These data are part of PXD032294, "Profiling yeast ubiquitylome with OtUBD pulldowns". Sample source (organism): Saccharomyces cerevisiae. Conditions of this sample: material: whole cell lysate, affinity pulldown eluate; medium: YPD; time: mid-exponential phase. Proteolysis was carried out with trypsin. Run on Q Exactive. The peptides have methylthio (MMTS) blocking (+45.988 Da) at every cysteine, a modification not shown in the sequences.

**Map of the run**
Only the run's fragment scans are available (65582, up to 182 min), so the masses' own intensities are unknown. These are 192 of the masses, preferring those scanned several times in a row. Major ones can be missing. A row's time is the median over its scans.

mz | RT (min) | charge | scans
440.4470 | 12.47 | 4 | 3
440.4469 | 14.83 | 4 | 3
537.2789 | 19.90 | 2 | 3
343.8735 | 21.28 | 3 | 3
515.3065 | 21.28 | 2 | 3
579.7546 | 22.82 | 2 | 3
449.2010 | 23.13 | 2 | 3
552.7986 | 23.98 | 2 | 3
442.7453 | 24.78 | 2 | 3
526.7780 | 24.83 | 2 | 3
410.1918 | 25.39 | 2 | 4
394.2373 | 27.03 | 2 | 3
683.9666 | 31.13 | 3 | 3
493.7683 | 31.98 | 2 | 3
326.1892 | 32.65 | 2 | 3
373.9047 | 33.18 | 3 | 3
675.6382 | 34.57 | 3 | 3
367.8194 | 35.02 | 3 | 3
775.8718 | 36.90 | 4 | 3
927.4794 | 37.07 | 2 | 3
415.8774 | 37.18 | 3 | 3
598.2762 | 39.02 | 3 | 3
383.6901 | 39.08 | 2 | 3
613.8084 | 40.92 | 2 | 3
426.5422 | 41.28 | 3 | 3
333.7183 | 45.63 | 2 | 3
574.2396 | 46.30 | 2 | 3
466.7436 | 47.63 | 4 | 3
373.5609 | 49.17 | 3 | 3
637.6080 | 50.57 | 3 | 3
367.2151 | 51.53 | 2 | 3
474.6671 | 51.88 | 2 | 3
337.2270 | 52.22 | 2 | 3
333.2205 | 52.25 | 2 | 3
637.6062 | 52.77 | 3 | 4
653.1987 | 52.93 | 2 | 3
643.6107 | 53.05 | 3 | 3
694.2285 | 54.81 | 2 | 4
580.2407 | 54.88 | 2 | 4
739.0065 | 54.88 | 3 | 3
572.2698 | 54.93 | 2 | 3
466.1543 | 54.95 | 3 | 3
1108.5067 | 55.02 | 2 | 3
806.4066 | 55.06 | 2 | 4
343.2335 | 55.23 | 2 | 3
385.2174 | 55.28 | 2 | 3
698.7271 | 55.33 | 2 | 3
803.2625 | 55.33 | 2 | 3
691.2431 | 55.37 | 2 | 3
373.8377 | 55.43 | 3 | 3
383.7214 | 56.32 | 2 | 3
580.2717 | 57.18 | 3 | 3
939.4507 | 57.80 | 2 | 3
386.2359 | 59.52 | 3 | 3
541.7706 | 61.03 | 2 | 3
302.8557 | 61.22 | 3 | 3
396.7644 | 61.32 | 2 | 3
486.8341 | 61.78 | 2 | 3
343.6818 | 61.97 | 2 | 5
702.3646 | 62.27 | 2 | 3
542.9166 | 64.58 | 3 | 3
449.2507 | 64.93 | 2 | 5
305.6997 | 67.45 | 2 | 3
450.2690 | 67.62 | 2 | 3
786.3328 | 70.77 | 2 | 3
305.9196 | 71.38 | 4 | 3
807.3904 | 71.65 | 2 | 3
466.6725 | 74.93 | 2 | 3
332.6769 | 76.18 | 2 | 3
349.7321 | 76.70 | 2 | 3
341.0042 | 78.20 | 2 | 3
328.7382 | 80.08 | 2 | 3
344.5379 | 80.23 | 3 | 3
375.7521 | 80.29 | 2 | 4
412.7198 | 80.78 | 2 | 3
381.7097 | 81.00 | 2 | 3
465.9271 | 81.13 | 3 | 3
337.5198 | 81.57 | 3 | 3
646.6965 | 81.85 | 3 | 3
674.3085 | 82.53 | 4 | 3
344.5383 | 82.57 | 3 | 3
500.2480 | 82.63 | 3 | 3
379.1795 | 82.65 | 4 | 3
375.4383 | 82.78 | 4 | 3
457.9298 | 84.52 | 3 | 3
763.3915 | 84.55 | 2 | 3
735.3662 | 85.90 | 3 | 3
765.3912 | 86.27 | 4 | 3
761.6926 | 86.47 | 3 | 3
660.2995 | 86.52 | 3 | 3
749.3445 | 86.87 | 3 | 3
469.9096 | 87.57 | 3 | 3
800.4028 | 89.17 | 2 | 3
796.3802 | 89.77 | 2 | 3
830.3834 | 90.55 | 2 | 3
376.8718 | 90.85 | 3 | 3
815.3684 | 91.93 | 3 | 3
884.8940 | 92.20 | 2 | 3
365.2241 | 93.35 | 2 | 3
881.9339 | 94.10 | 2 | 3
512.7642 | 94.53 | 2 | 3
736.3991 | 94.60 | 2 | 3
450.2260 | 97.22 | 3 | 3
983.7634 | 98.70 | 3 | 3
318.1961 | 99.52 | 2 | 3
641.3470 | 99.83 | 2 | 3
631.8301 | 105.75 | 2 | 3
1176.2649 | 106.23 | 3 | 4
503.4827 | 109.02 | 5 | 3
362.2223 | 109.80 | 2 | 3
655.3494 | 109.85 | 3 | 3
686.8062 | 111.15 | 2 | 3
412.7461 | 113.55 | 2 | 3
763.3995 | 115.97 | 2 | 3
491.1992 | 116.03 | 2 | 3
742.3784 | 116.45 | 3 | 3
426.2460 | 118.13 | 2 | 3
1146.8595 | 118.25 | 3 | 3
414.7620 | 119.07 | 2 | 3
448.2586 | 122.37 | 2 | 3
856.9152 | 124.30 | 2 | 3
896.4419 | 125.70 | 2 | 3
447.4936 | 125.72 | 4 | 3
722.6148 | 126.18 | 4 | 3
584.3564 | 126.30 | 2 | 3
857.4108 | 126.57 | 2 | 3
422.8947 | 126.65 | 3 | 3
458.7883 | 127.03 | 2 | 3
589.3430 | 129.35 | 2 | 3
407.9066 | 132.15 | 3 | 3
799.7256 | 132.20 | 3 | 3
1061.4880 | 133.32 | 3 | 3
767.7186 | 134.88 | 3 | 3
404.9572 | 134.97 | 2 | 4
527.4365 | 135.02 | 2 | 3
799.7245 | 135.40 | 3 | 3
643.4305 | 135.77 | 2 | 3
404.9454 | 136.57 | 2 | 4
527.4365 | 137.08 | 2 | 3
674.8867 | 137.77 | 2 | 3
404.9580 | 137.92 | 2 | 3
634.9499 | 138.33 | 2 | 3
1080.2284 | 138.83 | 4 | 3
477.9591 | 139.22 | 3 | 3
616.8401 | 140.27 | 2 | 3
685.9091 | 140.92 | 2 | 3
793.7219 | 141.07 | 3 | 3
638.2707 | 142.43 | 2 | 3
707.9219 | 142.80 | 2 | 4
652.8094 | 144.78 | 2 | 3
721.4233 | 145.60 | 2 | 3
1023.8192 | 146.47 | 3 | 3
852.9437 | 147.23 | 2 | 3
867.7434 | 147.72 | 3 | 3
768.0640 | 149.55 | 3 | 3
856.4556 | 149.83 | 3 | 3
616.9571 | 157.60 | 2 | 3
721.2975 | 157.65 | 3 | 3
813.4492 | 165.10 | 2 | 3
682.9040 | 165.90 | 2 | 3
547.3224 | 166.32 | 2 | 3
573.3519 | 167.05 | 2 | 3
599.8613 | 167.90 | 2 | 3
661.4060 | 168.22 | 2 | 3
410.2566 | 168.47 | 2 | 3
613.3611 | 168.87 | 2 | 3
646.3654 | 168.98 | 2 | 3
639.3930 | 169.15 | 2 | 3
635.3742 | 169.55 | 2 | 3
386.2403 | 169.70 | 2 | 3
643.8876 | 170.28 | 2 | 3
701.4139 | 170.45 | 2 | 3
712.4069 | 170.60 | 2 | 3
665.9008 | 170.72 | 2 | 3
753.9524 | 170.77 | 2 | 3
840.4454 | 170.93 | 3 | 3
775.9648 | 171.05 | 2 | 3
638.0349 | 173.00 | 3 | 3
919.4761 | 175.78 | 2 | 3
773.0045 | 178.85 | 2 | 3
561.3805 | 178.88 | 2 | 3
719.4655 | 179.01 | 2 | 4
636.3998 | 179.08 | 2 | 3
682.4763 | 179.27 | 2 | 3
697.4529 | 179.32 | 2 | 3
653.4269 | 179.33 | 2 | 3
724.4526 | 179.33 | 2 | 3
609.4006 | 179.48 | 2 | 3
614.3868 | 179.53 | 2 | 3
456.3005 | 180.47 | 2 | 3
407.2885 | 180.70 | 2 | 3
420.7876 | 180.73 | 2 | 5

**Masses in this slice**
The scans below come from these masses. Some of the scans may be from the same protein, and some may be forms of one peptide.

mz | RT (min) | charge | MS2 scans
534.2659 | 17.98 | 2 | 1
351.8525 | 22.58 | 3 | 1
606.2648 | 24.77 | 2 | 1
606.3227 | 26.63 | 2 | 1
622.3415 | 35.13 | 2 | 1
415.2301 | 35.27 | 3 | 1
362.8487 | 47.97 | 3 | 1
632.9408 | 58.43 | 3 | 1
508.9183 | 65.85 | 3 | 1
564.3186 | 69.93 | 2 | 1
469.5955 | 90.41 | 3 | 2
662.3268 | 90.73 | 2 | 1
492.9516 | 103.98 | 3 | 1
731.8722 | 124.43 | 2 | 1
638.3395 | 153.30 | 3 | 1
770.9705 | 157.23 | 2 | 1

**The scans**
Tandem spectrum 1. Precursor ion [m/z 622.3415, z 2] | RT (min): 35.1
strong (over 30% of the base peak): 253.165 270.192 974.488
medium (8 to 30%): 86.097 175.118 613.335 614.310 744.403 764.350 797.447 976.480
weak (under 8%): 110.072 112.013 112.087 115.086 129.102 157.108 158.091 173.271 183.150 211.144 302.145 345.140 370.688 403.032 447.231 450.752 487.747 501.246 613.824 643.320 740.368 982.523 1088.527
Top hit: LRPITSEQGSR
Confidence: 0.99
From: Cell division control protein 42 (CDC42, P19073)
Assigned peaks:
m/z 86.097: imm L/I
m/z 112.087: imm R-17
m/z 157.108: y1-18
m/z 158.091: y1-17
m/z 175.118: y1
m/z 183.150: PI-28 internal
m/z 211.144: PI internal
m/z 253.165: b2-17
m/z 270.192: b2
m/z 302.145: y3-17
m/z 345.140: SEQ internal
m/z 447.231: y4
m/z 487.747: y9^2
m/z 613.335: prec-18^2
m/z 613.824: prec-17^2
m/z 764.350: y7
m/z 797.447: b7
m/z 974.488: y9
m/z 982.523: b9

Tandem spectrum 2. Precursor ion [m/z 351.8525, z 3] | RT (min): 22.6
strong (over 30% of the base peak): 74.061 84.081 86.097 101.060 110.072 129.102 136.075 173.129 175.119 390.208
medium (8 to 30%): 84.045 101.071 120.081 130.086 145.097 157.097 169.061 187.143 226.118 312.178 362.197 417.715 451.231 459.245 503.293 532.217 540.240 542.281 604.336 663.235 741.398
Top hit: SPQHTLSQR
Confidence: 0.99
From: ISWI one complex protein 2 (IOC2, Q12072)
Assigned peaks:
m/z 74.061: imm T
m/z 84.045: imm Q-17
m/z 86.097: imm L/I
m/z 101.071: imm Q
m/z 110.072: imm H
m/z 157.097: a2
m/z 175.119: y1
m/z 226.118: PQ internal
m/z 362.197: y6-18^2
m/z 390.208: y3
m/z 503.293: y4
m/z 604.336: y5
m/z 741.398: y6

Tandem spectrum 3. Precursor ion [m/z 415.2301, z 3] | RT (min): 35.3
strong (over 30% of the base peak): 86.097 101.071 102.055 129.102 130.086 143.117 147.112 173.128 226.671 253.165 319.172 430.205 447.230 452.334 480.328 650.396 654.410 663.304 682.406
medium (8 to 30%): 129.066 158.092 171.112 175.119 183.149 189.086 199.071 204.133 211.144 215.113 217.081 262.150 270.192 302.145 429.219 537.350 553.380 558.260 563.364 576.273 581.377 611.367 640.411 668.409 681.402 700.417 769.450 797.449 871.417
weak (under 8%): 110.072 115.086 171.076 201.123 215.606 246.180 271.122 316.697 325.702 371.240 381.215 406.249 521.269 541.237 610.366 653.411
Same neutral mass as scan 1, at another charge and at about the same time. The peaks in common include that scan's b2, b7, y1 and y4.
Top hit: LRPITSEQGSR
Confidence: 0.99
From: Cell division control protein 42 (CDC42, P19073)
Assigned peaks:
m/z 86.097: imm L/I
m/z 101.071: imm Q
m/z 102.055: imm E
m/z 158.092: y1-17
m/z 171.076: TS-18 internal
m/z 175.119: y1
m/z 183.149: PI-28 internal
m/z 189.086: TS internal
m/z 199.071: SE-18 internal
m/z 211.144: PI internal
m/z 215.113: y4-18^2
m/z 215.606: y4-17^2
m/z 217.081: SE internal
m/z 253.165: b2-17
m/z 262.150: y2
m/z 270.192: b2
m/z 302.145: y3-17
m/z 319.172: y3
m/z 325.702: b6-18^2
m/z 429.219: y4-18
m/z 430.205: y4-17
m/z 447.230: y4
m/z 452.334: a4
m/z 480.328: b4
m/z 553.380: a5
m/z 558.260: y5-18
m/z 563.364: b5-18
m/z 576.273: y5
m/z 581.377: b5
m/z 640.411: a6
m/z 650.396: b6-18
m/z 663.304: y6
m/z 668.409: b6
m/z 769.450: a7
m/z 797.449: b7

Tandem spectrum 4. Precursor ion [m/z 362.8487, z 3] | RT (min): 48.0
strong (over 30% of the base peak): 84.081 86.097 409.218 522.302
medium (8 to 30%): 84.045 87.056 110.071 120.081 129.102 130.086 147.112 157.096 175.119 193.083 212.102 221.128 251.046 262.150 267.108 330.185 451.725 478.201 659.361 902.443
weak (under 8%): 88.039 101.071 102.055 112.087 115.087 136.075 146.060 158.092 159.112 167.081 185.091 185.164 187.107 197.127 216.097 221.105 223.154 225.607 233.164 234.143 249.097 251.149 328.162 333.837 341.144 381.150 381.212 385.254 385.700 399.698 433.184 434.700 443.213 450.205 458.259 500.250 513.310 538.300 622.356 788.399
Top hit: SPNEHIFSR
Confidence: 0.99
From: Protein kinase C-like 1 (PKC1, P24583)
Assigned peaks:
m/z 84.045: imm E-18
m/z 86.097: imm L/I
m/z 87.056: imm N
m/z 102.055: imm E
m/z 110.071: imm H
m/z 112.087: imm R-17
m/z 120.081: imm F
m/z 157.096: a2
m/z 158.092: y1-17
m/z 167.081: b2-18
m/z 175.119: y1
m/z 185.091: b2
m/z 212.102: PN internal
m/z 223.154: HI-28 internal
m/z 249.097: EH-18 internal
m/z 251.149: HI internal
m/z 262.150: y2
m/z 267.108: EH internal
m/z 330.185: y5^2
m/z 333.837: y8^3
m/z 341.144: PNE internal
m/z 381.150: NEH internal
m/z 385.700: y6-18^2
m/z 409.218: y3
m/z 443.213: y7-17^2
m/z 451.725: y7^2
m/z 478.201: PNEH internal
m/z 500.250: y8^2
m/z 522.302: y4
m/z 659.361: y5
m/z 788.399: y6
m/z 902.443: y7

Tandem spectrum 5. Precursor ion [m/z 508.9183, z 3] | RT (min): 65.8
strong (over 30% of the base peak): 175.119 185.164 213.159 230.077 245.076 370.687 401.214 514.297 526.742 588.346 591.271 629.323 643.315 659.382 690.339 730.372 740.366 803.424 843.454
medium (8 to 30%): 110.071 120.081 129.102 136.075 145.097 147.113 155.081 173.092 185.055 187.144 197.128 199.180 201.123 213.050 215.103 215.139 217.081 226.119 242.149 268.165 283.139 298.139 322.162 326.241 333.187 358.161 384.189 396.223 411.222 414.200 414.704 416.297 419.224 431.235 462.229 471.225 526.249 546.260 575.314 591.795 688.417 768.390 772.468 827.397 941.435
Top hit: DNIIQNHDIESAR
Confidence: 0.99
From: Protein kinase C-like 1 (PKC1, P24583)
Assigned peaks:
m/z 110.071: imm H
m/z 175.119: y1
m/z 213.050: b2-17
m/z 230.077: b2
m/z 333.187: y3
m/z 414.200: y7^2
m/z 462.229: y4
m/z 471.225: y8^2
m/z 526.249: y9-18^2
m/z 526.742: y9-17^2
m/z 575.314: y5
m/z 591.795: y10^2
m/z 690.339: y6
m/z 827.397: y7
m/z 941.435: y8

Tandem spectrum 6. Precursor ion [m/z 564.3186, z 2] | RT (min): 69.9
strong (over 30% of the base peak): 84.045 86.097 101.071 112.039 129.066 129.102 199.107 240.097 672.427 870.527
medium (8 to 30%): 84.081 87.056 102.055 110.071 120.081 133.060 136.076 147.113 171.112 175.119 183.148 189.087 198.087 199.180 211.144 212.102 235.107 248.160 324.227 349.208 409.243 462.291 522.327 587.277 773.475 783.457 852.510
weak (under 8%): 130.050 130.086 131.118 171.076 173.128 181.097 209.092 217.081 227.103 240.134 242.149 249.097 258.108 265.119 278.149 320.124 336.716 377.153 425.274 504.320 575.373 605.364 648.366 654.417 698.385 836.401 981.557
Top hit: [Acetyl]-SQPTPIITTK
Confidence: 0.99
From: Ceramide synthase subunit LIP1 (LIP1, Q03579)
Assigned peaks:
m/z 84.045: imm Q-17
m/z 84.081: imm K-17
m/z 86.097: imm L/I
m/z 101.071: imm Q
m/z 102.055: a1
m/z 129.102: y1-18
m/z 130.050: b1
m/z 130.086: y1-17
m/z 147.113: y1
m/z 171.112: PT-28 internal
m/z 181.097: PT-18 internal
m/z 183.148: PI-28 internal
m/z 199.107: PT internal
m/z 211.144: PI internal
m/z 240.097: b2-18
m/z 248.160: y2
m/z 258.108: b2
m/z 324.227: PII internal
m/z 336.716: y6^2
m/z 349.208: y3
m/z 409.243: PTPI internal
m/z 425.274: TPII internal
m/z 462.291: y4
m/z 522.327: PTPII internal
m/z 575.373: y5
m/z 654.417: y6-18
m/z 672.427: y6
m/z 773.475: y7
m/z 852.510: y8-18
m/z 870.527: y8
m/z 981.557: y9-17

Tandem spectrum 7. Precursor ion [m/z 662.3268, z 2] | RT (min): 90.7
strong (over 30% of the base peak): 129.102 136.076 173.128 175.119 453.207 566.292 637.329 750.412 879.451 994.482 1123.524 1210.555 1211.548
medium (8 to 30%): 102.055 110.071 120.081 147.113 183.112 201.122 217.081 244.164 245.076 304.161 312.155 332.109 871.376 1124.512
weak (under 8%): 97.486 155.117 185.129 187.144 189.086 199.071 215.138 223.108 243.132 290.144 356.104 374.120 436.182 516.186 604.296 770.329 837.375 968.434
Top hit: LSEDEIALYDR
Confidence: 0.99
From: DNA damage tolerance protein RHC31 (AOS1, Q06624)
Assigned peaks:
m/z 102.055: imm E
m/z 136.076: imm Y
m/z 173.128: a2
m/z 175.119: y1
m/z 183.112: b2-18
m/z 185.129: IA internal
m/z 189.086: SE-28 internal
m/z 199.071: SE-18 internal
m/z 201.122: b2
m/z 215.138: EI-28 internal
m/z 217.081: SE internal
m/z 243.132: EI internal
m/z 245.076: ED internal
m/z 290.144: y2
m/z 312.155: b3-18
m/z 332.109: SED internal
m/z 374.120: EDE internal
m/z 436.182: y3-17
m/z 453.207: y3
m/z 566.292: y4
m/z 637.329: y5
m/z 750.412: y6
m/z 879.451: y7
m/z 994.482: y8
m/z 1123.524: y9
m/z 1210.555: y10
m/z 1211.548: y10 iso1

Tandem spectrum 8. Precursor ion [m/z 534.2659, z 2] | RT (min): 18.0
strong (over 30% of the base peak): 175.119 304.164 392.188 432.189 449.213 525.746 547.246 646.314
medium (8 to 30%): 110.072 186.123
Top hit: VANHVNEER
Confidence: 0.95
From: Serine/threonine-protein kinase PSK2 (PSK2, Q08217)
Assigned peaks:
m/z 110.072: imm H
m/z 175.119: y1
m/z 304.164: y2
m/z 392.188: y6^2
m/z 449.213: y7^2
m/z 525.746: prec-17^2
m/z 547.246: y4
m/z 646.314: y5

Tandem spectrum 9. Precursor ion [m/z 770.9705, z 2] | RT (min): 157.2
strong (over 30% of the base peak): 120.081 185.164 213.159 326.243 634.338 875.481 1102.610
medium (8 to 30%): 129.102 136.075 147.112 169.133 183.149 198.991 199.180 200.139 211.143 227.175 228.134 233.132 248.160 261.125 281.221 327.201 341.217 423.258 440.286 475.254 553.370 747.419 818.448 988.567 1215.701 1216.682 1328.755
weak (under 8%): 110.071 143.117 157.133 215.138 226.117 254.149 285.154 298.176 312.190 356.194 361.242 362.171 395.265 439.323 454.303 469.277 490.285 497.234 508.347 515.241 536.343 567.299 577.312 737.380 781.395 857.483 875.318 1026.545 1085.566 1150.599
Top hit: VLLINLGAIGSEITK
Confidence: 0.99
From: DNA damage tolerance protein RHC31 (AOS1, Q06624)
Assigned peaks:
m/z 129.102: y1-18
m/z 147.112: y1
m/z 185.164: a2
m/z 199.180: LL-28 internal
m/z 200.139: IN-28 internal
m/z 213.159: b2
m/z 215.138: IT internal
m/z 227.175: LL internal
m/z 228.134: IN internal
m/z 248.160: y2
m/z 285.154: NLG internal
m/z 326.243: b3
m/z 341.217: LIN internal
m/z 356.194: NLGA internal
m/z 361.242: y3
m/z 439.323: b4
m/z 454.303: LLIN internal
m/z 490.285: y4
m/z 536.343: b5-17
m/z 553.370: b5
m/z 577.312: y5
m/z 634.338: y6
m/z 747.419: y7
m/z 818.448: y8
m/z 857.483: y9-18
m/z 875.481: y9
m/z 988.567: y10
m/z 1085.566: y11-17
m/z 1102.610: y11
m/z 1215.701: y12
m/z 1328.755: y13

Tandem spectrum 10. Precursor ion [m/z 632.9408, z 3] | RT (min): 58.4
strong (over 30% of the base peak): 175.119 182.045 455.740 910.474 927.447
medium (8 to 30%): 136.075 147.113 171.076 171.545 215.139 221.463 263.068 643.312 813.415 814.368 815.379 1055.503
Top hit: DM[Oxidation]NSETFQIEQDHASK as its M+1 isotope
Confidence: 0.90
From: Protein kinase C-like 1 (PKC1, P24583)
Assigned peaks:
m/z 147.113: y1
m/z 263.068: b2
m/z 643.312: y11-18^2
m/z 814.368: y7
m/z 927.447: y8
m/z 1055.503: y9

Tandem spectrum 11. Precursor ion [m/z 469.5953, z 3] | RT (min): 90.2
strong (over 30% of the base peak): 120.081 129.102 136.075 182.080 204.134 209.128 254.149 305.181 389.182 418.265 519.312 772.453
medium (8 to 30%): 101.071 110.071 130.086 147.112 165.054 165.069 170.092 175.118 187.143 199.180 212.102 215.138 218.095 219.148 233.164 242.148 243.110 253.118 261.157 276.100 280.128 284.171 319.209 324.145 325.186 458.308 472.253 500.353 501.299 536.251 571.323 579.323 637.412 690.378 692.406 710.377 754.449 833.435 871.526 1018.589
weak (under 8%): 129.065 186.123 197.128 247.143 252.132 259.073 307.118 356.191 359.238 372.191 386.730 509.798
Top hit: MSLGLAHSIGRHK
Confidence: 0.30
Not ruled out: MVSKKNTAEISAK, probability 0.25
Different peptides fit this precursor.
From: Nucleolar protein 58 (NOP58, Q12499), if the peptide is right
Assigned peaks, assuming the first:
m/z 110.071: imm H
m/z 129.102: y1-18
m/z 130.086: y1-17
m/z 147.112: y1
m/z 284.171: y2
m/z 389.182: b4
m/z 509.798: y9^2
m/z 1018.589: y9

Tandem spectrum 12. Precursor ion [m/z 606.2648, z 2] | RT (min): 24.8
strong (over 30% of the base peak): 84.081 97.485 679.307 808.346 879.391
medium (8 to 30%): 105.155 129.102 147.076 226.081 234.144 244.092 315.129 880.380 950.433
Top hit: SSSAAEGGAMESK
Confidence: 0.90
From: Protein kinase C-like 1 (PKC1, P24583)
Assigned peaks:
m/z 84.081: imm K-17
m/z 129.102: y1-18
m/z 147.076: a2
m/z 234.144: y2
m/z 244.092: b3-18
m/z 315.129: b4-18
m/z 679.307: y7
m/z 808.346: y8
m/z 879.391: y9
m/z 950.433: y10

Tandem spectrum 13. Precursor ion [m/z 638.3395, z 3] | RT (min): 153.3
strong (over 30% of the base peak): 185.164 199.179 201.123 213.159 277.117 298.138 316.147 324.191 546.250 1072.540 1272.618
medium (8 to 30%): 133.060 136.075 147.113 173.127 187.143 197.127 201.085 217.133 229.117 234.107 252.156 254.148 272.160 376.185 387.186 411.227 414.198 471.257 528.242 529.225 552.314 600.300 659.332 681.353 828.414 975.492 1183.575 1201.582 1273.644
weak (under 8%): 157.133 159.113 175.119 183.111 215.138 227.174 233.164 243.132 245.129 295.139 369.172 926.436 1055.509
Top hit: VLLDSLAEPFFENYKK
Confidence: 0.99
From: Serine/threonine-protein kinase PSK2 (PSK2, Q08217)
Assigned peaks:
m/z 136.075: imm Y
m/z 147.113: y1
m/z 185.164: a2
m/z 213.159: b2
m/z 254.148: SLA-18 internal
m/z 272.160: SLA internal
m/z 298.138: AEP internal
m/z 316.147: LDS internal
m/z 387.186: DSLA internal
m/z 552.314: y4
m/z 681.353: y5
m/z 828.414: y6
m/z 975.492: y7
m/z 1055.509: y8-17
m/z 1072.540: y8
m/z 1183.575: y9-18
m/z 1201.582: y9
m/z 1272.618: y10

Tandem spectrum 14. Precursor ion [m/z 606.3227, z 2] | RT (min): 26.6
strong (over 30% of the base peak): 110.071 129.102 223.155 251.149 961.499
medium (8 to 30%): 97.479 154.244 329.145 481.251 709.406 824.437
Top hit: HLHDQGIVHR
Confidence: 0.90
From: Serine/threonine-protein kinase PSK2 (PSK2, Q08217) (or a close relative)
Assigned peaks:
m/z 110.071: imm H
m/z 223.155: a2
m/z 251.149: b2
m/z 481.251: y8^2
m/z 709.406: y6
m/z 824.437: y7
m/z 961.499: y8

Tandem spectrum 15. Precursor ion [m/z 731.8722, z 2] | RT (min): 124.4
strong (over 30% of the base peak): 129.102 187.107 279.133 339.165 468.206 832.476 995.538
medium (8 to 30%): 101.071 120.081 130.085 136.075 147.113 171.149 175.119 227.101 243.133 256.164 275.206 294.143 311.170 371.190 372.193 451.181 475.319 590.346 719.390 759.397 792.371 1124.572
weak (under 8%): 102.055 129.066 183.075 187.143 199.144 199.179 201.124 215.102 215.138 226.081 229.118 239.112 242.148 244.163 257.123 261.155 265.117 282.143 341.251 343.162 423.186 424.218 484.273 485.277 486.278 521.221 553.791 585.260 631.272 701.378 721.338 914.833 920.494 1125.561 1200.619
Top hit: [Gln->pyro-Glu]-QNLEYLEDSLKK
Confidence: 0.99
From: Protein kinase C-like 1 (PKC1, P24583)
Assigned peaks:
m/z 101.071: imm Q
m/z 102.055: imm E
m/z 129.102: y1-18
m/z 130.085: y1-17
m/z 136.075: imm Y
m/z 147.113: y1
m/z 201.124: SL internal
m/z 215.138: LE-28 internal
m/z 226.081: b2
m/z 243.133: LE internal
m/z 275.206: y2
m/z 311.170: a3
m/z 339.165: b3
m/z 451.181: b4-17
m/z 468.206: b4
m/z 475.319: y4
m/z 521.221: YLED internal
m/z 553.791: y9-18^2
m/z 590.346: y5
m/z 631.272: b5
m/z 701.378: y6-18
m/z 719.390: y6
m/z 832.476: y7
m/z 995.538: y8
m/z 1124.572: y9

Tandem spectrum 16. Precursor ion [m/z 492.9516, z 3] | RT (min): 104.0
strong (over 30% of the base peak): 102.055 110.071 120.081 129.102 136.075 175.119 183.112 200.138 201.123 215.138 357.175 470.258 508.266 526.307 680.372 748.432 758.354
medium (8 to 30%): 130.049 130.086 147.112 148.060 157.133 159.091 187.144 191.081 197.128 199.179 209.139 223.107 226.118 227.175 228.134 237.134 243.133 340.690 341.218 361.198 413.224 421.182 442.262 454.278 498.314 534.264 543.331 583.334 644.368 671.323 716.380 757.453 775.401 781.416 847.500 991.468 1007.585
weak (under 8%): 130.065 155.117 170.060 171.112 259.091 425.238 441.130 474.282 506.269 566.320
Top hit: LENILLTPEGHIK
Confidence: 0.99
From: Protein kinase C-like 1 (PKC1, P24583)
Assigned peaks:
m/z 102.055: imm E
m/z 110.071: imm H
m/z 129.102: y1-18
m/z 130.086: y1-17
m/z 147.112: y1
m/z 215.138: a2
m/z 243.133: b2
m/z 340.690: y6^2
m/z 341.218: NIL internal
m/z 357.175: b3
m/z 421.182: PEGH internal
m/z 442.262: a4
m/z 454.278: y4
m/z 470.258: b4
m/z 534.264: PEGHI internal
m/z 566.320: b5-17
m/z 583.334: b5
m/z 680.372: y6
m/z 781.416: y7
m/z 1007.585: y9

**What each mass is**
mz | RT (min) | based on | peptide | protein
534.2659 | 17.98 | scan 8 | VANHVNEER | PSK2
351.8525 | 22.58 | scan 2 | SPQHTLSQR | IOC2
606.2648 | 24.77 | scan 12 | SSSAAEGGAMESK | PKC1
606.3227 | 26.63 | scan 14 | HLHDQGIVHR | PSK2 (or a close relative)
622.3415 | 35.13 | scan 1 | LRPITSEQGSR | CDC42
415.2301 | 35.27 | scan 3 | LRPITSEQGSR | CDC42
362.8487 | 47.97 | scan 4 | SPNEHIFSR | PKC1
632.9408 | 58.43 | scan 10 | DM[Oxidation]NSETFQIEQDHASK as its M+1 isotope | PKC1
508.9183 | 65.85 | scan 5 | DNIIQNHDIESAR | PKC1
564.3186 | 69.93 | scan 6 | [Acetyl]-SQPTPIITTK | LIP1
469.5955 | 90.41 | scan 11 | MSLGLAHSIGRHK (only a guess) | NOP58, if the peptide is right
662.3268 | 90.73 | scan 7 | LSEDEIALYDR | AOS1
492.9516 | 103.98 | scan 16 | LENILLTPEGHIK | PKC1
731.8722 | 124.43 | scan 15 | [Gln->pyro-Glu]-QNLEYLEDSLKK | PKC1
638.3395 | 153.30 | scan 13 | VLLDSLAEPFFENYKK | PSK2
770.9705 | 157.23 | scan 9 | VLLINLGAIGSEITK | AOS1

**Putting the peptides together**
- Scans 4, 5, 10, 12, 15 and 16: 6 peptides of Protein kinase C-like 1 (PKC1, P24583). These scans cover residues 49-60, 93-101, 152-164, 758-773, 858-870 and 952-964 of its 1151 residues.
- Scans 7 and 9: 2 peptides of DNA damage tolerance protein RHC31 (AOS1, Q06624). These scans cover residues 8-18 and 36-50 of its 347 residues.
- Scans 8, 13 and 14: 3 peptides of Serine/threonine-protein kinase PSK2 (PSK2, Q08217). These scans cover residues 224-239, 484-492 and 965-974 of its 1101 residues. 1 of the peptides could also come from a close relative.